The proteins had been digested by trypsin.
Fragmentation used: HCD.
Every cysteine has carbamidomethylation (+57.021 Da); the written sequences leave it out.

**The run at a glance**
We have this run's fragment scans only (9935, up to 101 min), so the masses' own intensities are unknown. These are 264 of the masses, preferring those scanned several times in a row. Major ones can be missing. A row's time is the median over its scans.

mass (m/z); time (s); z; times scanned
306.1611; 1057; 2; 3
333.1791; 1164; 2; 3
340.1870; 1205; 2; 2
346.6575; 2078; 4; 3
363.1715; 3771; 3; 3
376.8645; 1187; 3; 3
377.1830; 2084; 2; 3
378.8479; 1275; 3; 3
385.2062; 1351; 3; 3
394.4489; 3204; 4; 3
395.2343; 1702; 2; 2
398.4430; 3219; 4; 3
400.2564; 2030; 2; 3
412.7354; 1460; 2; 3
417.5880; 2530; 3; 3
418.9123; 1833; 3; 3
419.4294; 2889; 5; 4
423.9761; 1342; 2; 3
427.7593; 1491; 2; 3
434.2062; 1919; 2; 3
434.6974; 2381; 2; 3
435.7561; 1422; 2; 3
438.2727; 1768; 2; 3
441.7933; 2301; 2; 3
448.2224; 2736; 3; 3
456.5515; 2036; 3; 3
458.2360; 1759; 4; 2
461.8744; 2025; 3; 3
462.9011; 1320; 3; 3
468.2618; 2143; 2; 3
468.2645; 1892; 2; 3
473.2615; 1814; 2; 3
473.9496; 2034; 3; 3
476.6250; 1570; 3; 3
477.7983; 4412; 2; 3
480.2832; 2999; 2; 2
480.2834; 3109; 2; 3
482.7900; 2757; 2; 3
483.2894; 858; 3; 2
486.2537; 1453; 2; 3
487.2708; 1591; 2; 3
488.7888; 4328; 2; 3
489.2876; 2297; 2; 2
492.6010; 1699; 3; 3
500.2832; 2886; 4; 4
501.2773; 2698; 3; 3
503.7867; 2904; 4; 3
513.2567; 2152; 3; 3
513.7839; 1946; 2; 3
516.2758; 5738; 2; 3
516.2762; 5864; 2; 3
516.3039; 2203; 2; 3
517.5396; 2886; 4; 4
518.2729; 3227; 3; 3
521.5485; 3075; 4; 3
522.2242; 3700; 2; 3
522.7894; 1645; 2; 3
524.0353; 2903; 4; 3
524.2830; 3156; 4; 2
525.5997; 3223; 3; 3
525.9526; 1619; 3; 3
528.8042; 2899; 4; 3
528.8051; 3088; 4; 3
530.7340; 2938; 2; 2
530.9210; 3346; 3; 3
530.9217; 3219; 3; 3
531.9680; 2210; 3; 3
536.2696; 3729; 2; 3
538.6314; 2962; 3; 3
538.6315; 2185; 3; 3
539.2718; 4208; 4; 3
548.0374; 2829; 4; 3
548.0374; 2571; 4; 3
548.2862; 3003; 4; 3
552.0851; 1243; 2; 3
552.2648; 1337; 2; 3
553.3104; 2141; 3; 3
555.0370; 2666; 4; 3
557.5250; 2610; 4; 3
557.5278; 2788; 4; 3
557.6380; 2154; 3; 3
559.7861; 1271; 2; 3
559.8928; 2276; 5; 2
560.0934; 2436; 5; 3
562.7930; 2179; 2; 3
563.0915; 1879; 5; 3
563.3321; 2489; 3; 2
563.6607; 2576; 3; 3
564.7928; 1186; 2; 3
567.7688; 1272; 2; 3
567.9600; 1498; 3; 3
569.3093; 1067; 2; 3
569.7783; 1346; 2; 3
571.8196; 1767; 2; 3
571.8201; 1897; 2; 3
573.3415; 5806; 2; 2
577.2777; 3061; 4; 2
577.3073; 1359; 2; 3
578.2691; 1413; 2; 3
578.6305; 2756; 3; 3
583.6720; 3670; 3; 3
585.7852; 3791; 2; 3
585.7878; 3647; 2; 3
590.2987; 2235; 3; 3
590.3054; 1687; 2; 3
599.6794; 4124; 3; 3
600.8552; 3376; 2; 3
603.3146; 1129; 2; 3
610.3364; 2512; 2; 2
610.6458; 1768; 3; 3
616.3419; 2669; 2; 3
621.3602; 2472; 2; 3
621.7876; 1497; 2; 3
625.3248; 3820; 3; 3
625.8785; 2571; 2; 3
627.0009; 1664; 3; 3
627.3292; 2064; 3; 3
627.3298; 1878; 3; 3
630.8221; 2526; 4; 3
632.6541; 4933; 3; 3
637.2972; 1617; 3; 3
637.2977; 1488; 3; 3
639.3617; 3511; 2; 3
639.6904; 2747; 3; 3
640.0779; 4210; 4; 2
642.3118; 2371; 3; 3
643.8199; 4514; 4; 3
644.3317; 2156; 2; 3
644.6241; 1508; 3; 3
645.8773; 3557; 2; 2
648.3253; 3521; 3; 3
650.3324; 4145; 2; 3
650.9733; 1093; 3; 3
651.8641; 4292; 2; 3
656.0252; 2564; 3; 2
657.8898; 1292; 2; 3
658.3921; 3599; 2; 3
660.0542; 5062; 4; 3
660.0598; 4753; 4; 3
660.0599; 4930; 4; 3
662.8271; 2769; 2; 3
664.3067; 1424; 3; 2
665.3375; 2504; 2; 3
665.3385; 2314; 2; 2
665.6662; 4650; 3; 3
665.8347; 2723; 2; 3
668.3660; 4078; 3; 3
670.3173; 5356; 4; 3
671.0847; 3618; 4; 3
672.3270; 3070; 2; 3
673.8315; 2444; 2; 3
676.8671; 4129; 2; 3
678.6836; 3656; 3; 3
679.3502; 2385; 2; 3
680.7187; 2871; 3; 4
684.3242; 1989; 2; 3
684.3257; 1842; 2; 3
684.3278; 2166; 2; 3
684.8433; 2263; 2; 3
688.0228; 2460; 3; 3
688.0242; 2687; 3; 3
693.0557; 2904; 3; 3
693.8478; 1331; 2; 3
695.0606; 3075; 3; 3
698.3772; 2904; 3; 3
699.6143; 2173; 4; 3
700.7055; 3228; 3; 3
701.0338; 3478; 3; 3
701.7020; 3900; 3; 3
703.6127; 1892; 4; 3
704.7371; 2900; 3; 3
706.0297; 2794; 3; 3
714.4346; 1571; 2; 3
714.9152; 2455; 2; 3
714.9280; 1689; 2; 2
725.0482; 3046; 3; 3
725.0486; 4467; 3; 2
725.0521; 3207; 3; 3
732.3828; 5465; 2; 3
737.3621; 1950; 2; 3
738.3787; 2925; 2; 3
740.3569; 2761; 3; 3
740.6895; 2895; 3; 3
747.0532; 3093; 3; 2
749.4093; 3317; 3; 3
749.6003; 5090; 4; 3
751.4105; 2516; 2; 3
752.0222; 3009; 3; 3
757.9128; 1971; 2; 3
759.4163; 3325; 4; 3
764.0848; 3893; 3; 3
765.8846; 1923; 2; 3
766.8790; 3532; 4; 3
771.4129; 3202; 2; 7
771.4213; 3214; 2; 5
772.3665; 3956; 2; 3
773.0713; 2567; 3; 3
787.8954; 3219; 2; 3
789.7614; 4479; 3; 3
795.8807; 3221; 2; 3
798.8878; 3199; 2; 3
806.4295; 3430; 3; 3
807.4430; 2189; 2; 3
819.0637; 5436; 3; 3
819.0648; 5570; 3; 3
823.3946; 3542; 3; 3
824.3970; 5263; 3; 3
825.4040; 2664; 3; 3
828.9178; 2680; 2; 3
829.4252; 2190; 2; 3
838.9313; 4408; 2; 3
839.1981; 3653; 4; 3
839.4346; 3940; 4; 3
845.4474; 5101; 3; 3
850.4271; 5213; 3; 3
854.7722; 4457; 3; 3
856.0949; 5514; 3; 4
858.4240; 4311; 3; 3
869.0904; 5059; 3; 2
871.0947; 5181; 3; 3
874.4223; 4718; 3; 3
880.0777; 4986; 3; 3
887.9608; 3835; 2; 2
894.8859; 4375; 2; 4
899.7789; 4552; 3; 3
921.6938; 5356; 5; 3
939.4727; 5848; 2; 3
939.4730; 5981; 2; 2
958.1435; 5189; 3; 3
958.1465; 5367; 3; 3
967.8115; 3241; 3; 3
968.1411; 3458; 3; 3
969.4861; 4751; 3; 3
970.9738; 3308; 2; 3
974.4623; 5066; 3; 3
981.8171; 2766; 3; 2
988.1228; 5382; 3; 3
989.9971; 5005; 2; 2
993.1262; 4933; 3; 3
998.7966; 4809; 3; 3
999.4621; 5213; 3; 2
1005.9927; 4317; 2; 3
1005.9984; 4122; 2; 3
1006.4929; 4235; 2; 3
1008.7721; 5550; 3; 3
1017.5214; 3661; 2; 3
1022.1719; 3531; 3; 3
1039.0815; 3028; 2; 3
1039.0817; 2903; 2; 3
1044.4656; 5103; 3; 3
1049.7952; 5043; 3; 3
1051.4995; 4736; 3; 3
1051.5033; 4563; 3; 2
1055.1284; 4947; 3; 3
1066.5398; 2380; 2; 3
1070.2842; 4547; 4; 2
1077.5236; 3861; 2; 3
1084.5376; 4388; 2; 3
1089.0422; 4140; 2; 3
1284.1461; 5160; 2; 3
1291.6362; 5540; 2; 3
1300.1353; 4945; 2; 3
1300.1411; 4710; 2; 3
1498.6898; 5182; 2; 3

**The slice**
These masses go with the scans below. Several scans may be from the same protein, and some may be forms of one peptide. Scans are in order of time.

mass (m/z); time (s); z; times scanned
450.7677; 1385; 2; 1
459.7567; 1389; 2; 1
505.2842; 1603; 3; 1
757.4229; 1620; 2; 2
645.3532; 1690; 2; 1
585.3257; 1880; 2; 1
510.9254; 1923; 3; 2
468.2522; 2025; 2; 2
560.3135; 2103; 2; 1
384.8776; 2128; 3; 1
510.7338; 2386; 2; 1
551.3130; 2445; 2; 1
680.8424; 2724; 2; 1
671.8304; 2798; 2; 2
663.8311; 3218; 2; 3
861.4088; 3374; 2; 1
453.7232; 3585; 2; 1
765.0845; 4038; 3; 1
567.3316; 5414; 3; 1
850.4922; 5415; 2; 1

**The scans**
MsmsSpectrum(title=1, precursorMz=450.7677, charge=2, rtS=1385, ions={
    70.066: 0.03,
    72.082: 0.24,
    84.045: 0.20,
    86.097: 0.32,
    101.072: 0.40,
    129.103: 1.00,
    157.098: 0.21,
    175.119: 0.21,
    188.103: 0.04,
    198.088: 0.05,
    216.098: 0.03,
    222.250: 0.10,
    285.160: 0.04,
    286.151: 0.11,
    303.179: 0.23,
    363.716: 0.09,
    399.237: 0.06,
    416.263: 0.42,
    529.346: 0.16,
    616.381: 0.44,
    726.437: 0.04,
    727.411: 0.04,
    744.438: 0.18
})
Putative peptide: GVQSLLQR
Est. probability: 50%
Close rivals: GVQSILQR (prob. 50%)
Fragment matches under the best match: 72.082 Imm-V, 84.045 Imm-Q-NH3, 86.097 Imm-L/I, 101.072 Imm-Q, 129.103 a2, 157.098 b2, 175.119 y1, 188.103 internal QS-CO, 198.088 internal QS-H2O, 216.098 internal QS, 285.160 b3, 286.151 y2-NH3, 303.179 y2, 363.716 y6-H2O^2, 399.237 y3-NH3, 416.263 y3, 529.346 y4, 616.381 y5, 727.411 y6-NH3, 744.438 y6

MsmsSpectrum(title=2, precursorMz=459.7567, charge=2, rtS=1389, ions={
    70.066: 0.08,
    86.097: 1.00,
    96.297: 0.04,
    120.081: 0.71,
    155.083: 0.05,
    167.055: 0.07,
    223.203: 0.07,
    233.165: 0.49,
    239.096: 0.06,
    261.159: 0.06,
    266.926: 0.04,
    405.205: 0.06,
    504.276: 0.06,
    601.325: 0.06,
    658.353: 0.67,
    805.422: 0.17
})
Putative peptide: IFGPVTRE
Est. probability: 99%
Fragment matches: 70.066 Imm-P, 86.097 Imm-L/I, 120.081 Imm-F, 155.083 internal GP, 233.165 a2, 261.159 b2, 405.205 y3, 504.276 y4, 601.325 y5, 658.353 y6, 805.422 y7

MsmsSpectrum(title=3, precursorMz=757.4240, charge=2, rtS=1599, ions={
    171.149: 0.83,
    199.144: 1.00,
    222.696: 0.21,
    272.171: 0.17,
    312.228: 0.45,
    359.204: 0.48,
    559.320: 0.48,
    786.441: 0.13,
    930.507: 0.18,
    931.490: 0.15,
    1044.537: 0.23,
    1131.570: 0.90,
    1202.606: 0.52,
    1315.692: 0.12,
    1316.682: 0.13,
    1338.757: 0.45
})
Putative peptide: VVLASNGSQVTVSPR
Est. probability: 99%
Fragment matches: 171.149 a2, 199.144 b2, 272.171 y2, 312.228 b3, 359.204 y3, 559.320 y5, 786.441 y7, 930.507 y9, 1044.537 y10, 1131.570 y11, 1202.606 y12, 1315.692 y13

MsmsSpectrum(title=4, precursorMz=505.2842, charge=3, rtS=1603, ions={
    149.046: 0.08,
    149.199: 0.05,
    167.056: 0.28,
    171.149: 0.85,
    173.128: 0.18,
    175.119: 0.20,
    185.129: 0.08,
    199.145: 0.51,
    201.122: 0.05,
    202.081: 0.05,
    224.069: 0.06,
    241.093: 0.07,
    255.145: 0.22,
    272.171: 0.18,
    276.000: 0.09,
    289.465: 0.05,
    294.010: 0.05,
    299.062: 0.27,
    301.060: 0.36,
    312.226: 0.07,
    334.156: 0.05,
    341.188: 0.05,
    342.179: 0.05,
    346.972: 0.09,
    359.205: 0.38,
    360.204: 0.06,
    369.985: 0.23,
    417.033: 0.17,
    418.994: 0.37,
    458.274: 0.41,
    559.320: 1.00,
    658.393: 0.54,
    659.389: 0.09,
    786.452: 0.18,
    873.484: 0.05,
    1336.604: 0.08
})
The same neutral mass as scan 3, in a different charge state and at about the same time. Shared peaks include that scan's b2, b3, y2, y3, y5 and y7.
Putative peptide: VVLASNGSQVTVSPR
Est. probability: 99%
Fragment matches: 171.149 a2, 173.128 internal VT-CO, 175.119 y1, 185.129 internal LA, 199.145 b2, 201.122 internal VT, 202.081 internal SN, 255.145 y2-NH3, 272.171 y2, 312.226 b3, 341.188 y3-H2O, 342.179 y3-NH3, 359.205 y3, 458.274 y4, 559.320 y5, 658.393 y6, 786.452 y7, 873.484 y8

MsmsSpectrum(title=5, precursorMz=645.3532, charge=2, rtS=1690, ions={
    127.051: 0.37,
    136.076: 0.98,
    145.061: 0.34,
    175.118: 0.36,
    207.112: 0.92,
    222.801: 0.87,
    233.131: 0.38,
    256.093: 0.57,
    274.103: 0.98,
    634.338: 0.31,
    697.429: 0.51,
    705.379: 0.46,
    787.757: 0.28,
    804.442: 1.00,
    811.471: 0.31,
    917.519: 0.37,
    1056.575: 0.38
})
Putative peptide: GSEVLVAASTVEK
Est. probability: 99%
Fragment matches: 127.051 b2-H2O, 145.061 b2, 256.093 b3-H2O, 274.103 b3, 634.338 y6, 705.379 y7, 804.442 y8, 917.519 y9

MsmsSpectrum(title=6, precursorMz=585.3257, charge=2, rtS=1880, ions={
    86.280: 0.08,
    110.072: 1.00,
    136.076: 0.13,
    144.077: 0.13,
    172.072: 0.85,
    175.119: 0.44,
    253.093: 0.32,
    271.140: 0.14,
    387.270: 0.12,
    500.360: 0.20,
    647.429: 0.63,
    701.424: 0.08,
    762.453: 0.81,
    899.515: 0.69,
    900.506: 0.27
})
Putative peptide: NGVHDFILVR
Est. probability: 99%
Fragment matches: 110.072 Imm-H, 144.077 a2, 172.072 b2, 175.119 y1, 253.093 internal HD, 271.140 b3, 387.270 y3, 500.360 y4, 647.429 y5, 762.453 y6, 899.515 y7

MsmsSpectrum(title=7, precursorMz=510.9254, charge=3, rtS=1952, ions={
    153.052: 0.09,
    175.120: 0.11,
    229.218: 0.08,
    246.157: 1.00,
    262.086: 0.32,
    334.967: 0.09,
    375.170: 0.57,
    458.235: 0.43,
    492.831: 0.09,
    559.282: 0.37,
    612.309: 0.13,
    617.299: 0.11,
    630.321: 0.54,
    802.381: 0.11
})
Putative peptide: M(+15.99)NIIEANVATPDAR
Est. probability: 99%
Fragment matches: 175.120 y1, 246.157 y2, 262.086 b2, 375.170 b3, 458.235 y4, 559.282 y5, 612.309 y6-H2O, 617.299 b5, 630.321 y6, 802.381 b7

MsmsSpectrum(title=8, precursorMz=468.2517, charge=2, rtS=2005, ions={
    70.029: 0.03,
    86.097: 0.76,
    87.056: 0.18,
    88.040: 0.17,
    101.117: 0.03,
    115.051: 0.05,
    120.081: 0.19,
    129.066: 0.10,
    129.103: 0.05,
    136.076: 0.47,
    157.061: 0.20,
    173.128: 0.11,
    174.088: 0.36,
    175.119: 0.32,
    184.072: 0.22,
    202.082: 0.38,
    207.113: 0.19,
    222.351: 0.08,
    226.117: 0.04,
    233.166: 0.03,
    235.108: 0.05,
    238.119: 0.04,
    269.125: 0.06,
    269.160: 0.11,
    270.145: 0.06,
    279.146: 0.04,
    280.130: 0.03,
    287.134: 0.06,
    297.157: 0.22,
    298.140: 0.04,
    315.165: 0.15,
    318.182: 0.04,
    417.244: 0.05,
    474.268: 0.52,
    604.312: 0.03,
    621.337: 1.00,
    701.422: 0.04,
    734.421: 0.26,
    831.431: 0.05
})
Putative peptide: NSLFGELR
Est. probability: 99%
Fragment matches: 86.097 Imm-L/I, 87.056 a1, 120.081 Imm-F, 174.088 a2, 175.119 y1, 184.072 b2-H2O, 202.082 b2, 297.157 b3-H2O, 298.140 b3-NH3, 315.165 b3, 318.182 internal LFG, 417.244 y3, 474.268 y4, 604.312 y5-NH3, 621.337 y5, 734.421 y6

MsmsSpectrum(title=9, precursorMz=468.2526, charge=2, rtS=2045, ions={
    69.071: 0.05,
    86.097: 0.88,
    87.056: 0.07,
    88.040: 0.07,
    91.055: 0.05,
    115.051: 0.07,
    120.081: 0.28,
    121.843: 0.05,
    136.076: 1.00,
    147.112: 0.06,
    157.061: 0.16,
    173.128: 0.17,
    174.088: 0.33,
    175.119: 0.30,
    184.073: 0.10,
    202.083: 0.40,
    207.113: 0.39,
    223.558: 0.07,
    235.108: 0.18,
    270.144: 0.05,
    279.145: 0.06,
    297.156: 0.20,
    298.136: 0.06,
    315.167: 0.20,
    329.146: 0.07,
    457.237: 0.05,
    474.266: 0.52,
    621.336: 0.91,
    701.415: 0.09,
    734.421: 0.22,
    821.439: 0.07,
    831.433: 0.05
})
Same precursor as scan 8. The peaks in common include that scan's b2, b3, y1, y4, y5 and y6.
Putative peptide: NSLFGELR
Est. probability: 99%
Fragment matches: 86.097 Imm-L/I, 87.056 a1, 120.081 Imm-F, 174.088 a2, 175.119 y1, 184.073 b2-H2O, 202.083 b2, 297.156 b3-H2O, 298.136 b3-NH3, 315.167 b3, 457.237 y4-NH3, 474.266 y4, 621.336 y5, 734.421 y6

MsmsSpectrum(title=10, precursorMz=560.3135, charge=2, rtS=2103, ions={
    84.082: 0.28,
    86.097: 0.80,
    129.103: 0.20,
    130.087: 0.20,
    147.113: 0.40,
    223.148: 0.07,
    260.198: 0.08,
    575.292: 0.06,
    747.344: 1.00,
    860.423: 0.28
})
Putative peptide: (+27.99)-RYAGVGDIIK
Est. probability: 35%
Fragment matches: 84.082 Imm-K-NH3, 86.097 Imm-L/I, 129.103 y1-H2O, 130.087 y1-NH3, 147.113 y1, 260.198 y2, 575.292 b5, 747.344 b7, 860.423 b8

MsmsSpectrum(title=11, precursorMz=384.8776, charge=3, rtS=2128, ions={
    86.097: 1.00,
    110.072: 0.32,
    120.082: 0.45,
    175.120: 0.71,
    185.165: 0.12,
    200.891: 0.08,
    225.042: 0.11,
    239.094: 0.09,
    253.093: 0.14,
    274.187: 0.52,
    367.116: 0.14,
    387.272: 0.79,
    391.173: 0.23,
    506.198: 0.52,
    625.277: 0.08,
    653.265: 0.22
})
Putative peptide: N(-17.03)GVHDFILVR
Est. probability: 70%
Fragment matches: 86.097 Imm-L/I, 110.072 Imm-H, 120.082 Imm-F, 175.120 y1, 253.093 internal HD, 274.187 y2, 387.272 y3, 391.173 b4, 506.198 b5, 625.277 a6, 653.265 b6

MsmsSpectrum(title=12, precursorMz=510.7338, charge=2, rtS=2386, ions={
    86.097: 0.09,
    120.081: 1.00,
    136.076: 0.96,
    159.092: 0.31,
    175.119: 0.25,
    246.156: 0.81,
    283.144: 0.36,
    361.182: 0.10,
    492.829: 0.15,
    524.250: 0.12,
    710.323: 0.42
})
Putative peptide: FYWYDAR
Est. probability: 99%
Fragment matches: 120.081 Imm-F, 136.076 Imm-Y, 159.092 Imm-W, 175.119 y1, 246.156 y2, 283.144 a2, 361.182 y3, 524.250 y4, 710.323 y5

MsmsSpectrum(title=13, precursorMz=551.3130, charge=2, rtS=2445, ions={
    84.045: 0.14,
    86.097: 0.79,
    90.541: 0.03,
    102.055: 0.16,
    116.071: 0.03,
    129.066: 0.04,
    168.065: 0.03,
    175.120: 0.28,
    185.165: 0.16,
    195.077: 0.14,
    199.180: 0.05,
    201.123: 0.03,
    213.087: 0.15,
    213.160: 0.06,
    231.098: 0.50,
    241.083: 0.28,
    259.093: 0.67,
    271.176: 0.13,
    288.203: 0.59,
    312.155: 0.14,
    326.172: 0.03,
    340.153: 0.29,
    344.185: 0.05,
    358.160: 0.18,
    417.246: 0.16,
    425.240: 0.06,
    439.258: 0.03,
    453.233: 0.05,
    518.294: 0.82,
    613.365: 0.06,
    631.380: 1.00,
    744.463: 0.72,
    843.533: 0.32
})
Putative peptide: EEVLLTQ(+0.98)IR
Est. probability: 99%
Fragment matches: 84.045 Imm-E-H2O, 86.097 Imm-L/I, 102.055 a1, 175.120 y1, 185.165 internal VL-CO, 213.160 internal VL, 231.098 a2, 241.083 b2-H2O, 259.093 b2, 271.176 y2-NH3, 288.203 y2, 326.172 internal LTQ(+0.98)-H2O, 340.153 b3-H2O, 344.185 internal LTQ(+0.98), 358.160 b3, 417.246 y3, 453.233 b4-H2O, 518.294 y4, 613.365 y5-H2O, 631.380 y5, 744.463 y6, 843.533 y7

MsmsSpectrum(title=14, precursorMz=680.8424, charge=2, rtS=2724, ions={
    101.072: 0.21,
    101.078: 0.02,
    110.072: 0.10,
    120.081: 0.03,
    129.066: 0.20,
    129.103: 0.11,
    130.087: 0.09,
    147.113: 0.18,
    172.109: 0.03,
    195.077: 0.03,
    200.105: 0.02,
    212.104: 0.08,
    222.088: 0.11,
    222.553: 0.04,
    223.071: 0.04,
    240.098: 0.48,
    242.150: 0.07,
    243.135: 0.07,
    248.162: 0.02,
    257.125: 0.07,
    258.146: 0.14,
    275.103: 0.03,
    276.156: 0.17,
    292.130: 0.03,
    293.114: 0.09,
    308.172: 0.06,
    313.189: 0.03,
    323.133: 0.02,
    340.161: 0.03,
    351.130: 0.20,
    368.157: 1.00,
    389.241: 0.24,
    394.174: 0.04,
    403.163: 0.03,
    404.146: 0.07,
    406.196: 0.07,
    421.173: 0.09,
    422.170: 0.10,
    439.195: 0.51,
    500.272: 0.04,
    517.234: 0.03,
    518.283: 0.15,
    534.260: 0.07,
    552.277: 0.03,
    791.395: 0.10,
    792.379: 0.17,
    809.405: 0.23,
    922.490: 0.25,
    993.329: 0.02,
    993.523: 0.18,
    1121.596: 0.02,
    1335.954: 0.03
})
Putative peptide: (-17.03)-QQQALQYELEK
Est. probability: 99%
Fragment matches: 101.072 Imm-Q, 129.103 y1-H2O, 130.087 y1-NH3, 147.113 y1, 172.109 internal QA-CO, 200.105 internal QA, 212.104 a2, 222.088 b2-H2O, 223.071 b2-NH3, 240.098 b2, 242.150 internal LQ, 243.135 internal EL, 257.125 internal QQ, 258.146 y2-H2O, 275.103 internal YE-H2O, 276.156 y2, 292.130 internal QY, 293.114 internal YE, 313.189 internal QAL, 340.161 a3, 351.130 b3-NH3, 368.157 b3, 389.241 y3, 403.163 internal QYE-H2O, 406.196 internal YEL, 421.173 internal QYE, 422.170 b4-NH3, 439.195 b4, 500.272 y4-H2O, 518.283 y4, 534.260 internal LQYE, 552.277 b5, 791.395 y6-H2O, 792.379 y6-NH3, 809.405 y6, 922.490 y7, 993.523 y8, 1121.596 y9

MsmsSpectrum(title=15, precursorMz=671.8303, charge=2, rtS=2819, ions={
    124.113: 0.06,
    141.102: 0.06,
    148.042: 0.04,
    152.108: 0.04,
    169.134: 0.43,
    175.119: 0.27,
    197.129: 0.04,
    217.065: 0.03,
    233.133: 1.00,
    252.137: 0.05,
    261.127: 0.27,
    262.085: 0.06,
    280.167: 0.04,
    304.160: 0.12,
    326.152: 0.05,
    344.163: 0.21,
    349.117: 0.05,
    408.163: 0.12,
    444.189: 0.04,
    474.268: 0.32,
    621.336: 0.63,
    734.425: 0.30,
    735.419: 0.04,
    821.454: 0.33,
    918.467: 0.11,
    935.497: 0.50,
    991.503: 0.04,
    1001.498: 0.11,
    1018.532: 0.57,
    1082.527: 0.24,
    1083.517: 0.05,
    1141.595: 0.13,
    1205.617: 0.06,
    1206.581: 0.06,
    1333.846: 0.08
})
Putative peptide: M(+15.99)LM(+15.99)ITSFTNPR
Est. probability: 90%
Fragment matches: 175.119 y1, 197.129 b2-CH4SO, 233.133 a2, 261.127 b2, 344.163 b3-CH4SO, 408.163 b3, 918.467 y8-NH3, 935.497 y8, 1018.532 y9-CH4SO, 1082.527 y9

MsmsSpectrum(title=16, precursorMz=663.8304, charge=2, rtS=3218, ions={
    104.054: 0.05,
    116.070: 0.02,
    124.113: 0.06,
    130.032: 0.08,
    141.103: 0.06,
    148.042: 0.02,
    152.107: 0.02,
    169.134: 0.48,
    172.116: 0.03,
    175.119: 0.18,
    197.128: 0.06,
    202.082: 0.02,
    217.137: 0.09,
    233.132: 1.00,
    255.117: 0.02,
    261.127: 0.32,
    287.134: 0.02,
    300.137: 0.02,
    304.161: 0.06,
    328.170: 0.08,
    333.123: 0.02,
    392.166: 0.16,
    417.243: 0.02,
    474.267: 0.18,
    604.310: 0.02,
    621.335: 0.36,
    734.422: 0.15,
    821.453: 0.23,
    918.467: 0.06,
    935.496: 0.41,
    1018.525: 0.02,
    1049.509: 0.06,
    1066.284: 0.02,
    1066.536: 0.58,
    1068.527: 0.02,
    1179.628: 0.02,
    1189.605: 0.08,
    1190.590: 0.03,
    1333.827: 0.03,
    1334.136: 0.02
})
Against scan 15, the neutral mass is about 16.00 Da lighter. The peaks in common include that scan's b2, y1 and y8. Shifted by that mass: that scan's b3 to 392.166, y9 to 1066.536.
Putative peptide: M(+15.99)LMITSFTNPR
Est. probability: 90%
Fragment matches: 104.054 Imm-M, 175.119 y1, 197.128 b2-CH4SO, 233.132 a2, 261.127 b2, 328.170 b3-CH4SO, 392.166 b3, 918.467 y8-NH3, 935.496 y8, 1049.509 y9-NH3, 1066.536 y9, 1179.628 y10

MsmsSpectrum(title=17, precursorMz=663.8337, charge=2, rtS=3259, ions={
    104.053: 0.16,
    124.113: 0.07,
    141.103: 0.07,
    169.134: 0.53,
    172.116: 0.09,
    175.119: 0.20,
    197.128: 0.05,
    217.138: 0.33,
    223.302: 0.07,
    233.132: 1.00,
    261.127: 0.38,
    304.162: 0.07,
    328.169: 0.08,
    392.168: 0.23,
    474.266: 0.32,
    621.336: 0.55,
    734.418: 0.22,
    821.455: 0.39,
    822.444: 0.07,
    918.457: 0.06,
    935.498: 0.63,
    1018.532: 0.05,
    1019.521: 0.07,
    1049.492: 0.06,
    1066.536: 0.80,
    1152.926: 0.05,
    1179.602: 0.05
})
The same precursor as scan 16. Recurring here: scan 16's b2, b3, y1, y8 and y9.
Putative peptide: M(+15.99)LMITSFTNPR
Est. probability: 90%
Fragment matches: 104.053 Imm-M, 175.119 y1, 197.128 b2-CH4SO, 233.132 a2, 261.127 b2, 328.169 b3-CH4SO, 392.168 b3, 935.498 y8, 1066.536 y9

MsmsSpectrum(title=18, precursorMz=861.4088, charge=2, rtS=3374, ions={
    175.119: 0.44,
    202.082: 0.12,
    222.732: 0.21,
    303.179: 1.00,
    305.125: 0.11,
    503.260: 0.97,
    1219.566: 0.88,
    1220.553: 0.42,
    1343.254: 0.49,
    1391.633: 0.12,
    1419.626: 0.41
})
Putative peptide: no confident match

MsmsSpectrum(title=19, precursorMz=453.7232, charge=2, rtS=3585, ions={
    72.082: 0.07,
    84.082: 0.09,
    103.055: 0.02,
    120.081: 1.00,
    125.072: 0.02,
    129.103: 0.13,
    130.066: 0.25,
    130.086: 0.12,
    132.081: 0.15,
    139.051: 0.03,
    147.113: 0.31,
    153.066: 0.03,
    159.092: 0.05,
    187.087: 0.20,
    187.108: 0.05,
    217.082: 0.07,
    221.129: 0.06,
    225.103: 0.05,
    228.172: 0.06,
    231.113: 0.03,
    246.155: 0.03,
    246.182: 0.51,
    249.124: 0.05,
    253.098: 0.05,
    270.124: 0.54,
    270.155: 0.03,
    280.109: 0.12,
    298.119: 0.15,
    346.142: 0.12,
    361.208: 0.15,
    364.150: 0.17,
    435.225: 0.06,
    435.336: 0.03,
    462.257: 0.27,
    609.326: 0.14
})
Putative peptide: (-17.03)-QWFTDVK
Est. probability: 99%
Fragment matches: 72.082 Imm-V, 84.082 Imm-K-NH3, 120.081 Imm-F, 129.103 y1-H2O, 130.086 y1-NH3, 147.113 y1, 159.092 Imm-W, 217.082 internal TD, 221.129 internal FT-CO, 228.172 y2-H2O, 231.113 internal FT-H2O, 246.182 y2, 249.124 internal FT, 270.124 a2, 280.109 b2-H2O, 298.119 b2, 346.142 internal FTD-H2O, 361.208 y3, 364.150 internal FTD, 462.257 y4, 609.326 y5

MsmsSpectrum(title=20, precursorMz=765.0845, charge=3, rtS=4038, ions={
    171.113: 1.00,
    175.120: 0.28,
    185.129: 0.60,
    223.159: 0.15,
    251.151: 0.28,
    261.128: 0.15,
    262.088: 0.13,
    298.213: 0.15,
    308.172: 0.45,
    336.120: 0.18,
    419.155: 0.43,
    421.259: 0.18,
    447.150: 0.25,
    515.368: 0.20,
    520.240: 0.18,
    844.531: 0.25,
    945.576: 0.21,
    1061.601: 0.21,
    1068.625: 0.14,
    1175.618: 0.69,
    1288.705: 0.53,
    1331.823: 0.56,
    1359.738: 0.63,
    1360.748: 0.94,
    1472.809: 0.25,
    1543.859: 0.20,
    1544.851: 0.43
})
Putative peptide: VAETGYISIALN(+0.98)DTTEVVIKR
Est. probability: 80%
Fragment matches: 171.113 b2, 175.120 y1, 185.129 internal IA, 298.213 internal IAL, 515.368 y4, 844.531 y7, 945.576 y8, 1175.618 y10, 1288.705 y11, 1359.738 y12, 1360.748 y12+i, 1472.809 y13

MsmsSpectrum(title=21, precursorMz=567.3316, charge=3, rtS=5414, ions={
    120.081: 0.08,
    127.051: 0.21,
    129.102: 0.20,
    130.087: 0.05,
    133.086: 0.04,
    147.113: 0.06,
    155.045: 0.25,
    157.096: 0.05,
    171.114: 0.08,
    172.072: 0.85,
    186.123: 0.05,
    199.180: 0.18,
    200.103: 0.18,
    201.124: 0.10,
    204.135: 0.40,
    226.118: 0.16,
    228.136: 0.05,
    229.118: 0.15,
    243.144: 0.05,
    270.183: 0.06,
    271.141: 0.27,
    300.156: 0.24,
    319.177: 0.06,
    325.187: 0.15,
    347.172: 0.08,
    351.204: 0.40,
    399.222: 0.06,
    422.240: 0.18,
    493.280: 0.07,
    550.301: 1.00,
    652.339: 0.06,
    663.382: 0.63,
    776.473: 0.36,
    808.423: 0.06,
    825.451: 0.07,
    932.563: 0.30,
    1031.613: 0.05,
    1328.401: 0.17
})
Putative peptide: GNVVDLAVGVIIGAAFGK
Est. probability: 99%
Fragment matches: 120.081 Imm-F, 129.102 y1-H2O, 130.087 y1-NH3, 147.113 y1, 155.045 b2-NH3, 157.096 internal VG, 171.114 internal AV, 172.072 b2, 186.123 y2-H2O, 200.103 internal GAA, 201.124 internal DL-CO, 204.135 y2, 228.136 internal AVG, 229.118 internal DL, 243.144 a3, 270.183 internal GVI, 271.141 b3, 300.156 internal DLA, 347.172 internal GAAF, 351.204 y3, 399.222 internal VDLA, 422.240 y4, 493.280 y5, 550.301 y6, 652.339 b7-NH3, 663.382 y7, 776.473 y8, 808.423 b9-NH3, 825.451 b9, 932.563 y10, 1031.613 y11

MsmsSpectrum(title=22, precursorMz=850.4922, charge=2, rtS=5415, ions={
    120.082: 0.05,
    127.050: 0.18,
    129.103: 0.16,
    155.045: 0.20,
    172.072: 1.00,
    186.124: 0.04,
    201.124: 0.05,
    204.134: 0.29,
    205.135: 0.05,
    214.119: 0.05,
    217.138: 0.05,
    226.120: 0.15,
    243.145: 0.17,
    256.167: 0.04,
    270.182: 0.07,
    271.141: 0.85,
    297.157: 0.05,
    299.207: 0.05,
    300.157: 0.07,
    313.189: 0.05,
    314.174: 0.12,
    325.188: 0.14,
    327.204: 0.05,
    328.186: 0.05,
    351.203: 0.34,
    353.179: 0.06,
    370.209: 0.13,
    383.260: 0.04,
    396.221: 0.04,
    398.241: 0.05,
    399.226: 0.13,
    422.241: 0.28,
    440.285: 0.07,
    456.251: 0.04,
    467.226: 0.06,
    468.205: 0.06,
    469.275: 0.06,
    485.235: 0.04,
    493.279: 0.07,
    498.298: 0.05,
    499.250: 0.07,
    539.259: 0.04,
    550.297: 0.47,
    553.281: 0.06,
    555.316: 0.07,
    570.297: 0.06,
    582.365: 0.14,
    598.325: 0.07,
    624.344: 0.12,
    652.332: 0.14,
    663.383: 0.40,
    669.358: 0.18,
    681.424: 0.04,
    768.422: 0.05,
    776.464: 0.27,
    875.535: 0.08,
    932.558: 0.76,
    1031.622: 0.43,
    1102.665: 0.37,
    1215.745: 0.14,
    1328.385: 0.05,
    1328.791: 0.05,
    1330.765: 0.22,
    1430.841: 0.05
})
The same neutral mass as scan 21, at another charge and at about the same time. Shared peaks include that scan's y3, y4, y5, y6, y7, y8, y10 and y11.
Putative peptide: GNVVDLAVGVIIGAAFGK
Est. probability: 99%
Fragment matches: 120.082 Imm-F, 129.103 y1-H2O, 155.045 b2-NH3, 172.072 b2, 186.124 y2-H2O, 204.134 y2, 214.119 internal NV, 243.145 a3, 256.167 internal VGV, 270.182 internal GVI, 271.141 b3, 300.157 internal DLA, 313.189 internal NVV, 314.174 internal VVD, 327.204 internal AVGV, 328.186 internal VDL, 351.203 y3, 353.179 b4-NH3, 370.209 b4, 399.226 internal VDLA, 422.241 y4, 467.226 b5-H2O, 468.205 b5-NH3, 485.235 b5, 493.279 y5, 550.297 y6, 598.325 b6, 652.332 b7-NH3, 663.383 y7, 669.358 b7, 768.422 b8, 776.464 y8, 875.535 y9, 932.558 y10, 1031.622 y11, 1102.665 y12, 1215.745 y13, 1330.765 y14

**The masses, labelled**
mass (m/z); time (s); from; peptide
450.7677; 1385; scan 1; GVQSLLQR (I or L uncertain)
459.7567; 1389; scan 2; IFGPVTRE
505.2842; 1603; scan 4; VVLASNGSQVTVSPR
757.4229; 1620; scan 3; VVLASNGSQVTVSPR
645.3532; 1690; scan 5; GSEVLVAASTVEK
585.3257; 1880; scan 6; NGVHDFILVR
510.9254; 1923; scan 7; M(+15.99)NIIEANVATPDAR
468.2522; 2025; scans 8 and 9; NSLFGELR
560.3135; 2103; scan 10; (+27.99)-RYAGVGDIIK (only a guess)
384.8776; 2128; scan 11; N(-17.03)GVHDFILVR (uncertain)
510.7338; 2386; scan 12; FYWYDAR
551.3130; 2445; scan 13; EEVLLTQ(+0.98)IR
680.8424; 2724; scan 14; (-17.03)-QQQALQYELEK
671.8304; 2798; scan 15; M(+15.99)LM(+15.99)ITSFTNPR
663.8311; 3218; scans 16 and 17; M(+15.99)LMITSFTNPR
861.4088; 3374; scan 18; unknown
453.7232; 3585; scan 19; (-17.03)-QWFTDVK
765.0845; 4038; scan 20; VAETGYISIALN(+0.98)DTTEVVIKR (uncertain)
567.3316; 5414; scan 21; GNVVDLAVGVIIGAAFGK
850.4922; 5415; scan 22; GNVVDLAVGVIIGAAFGK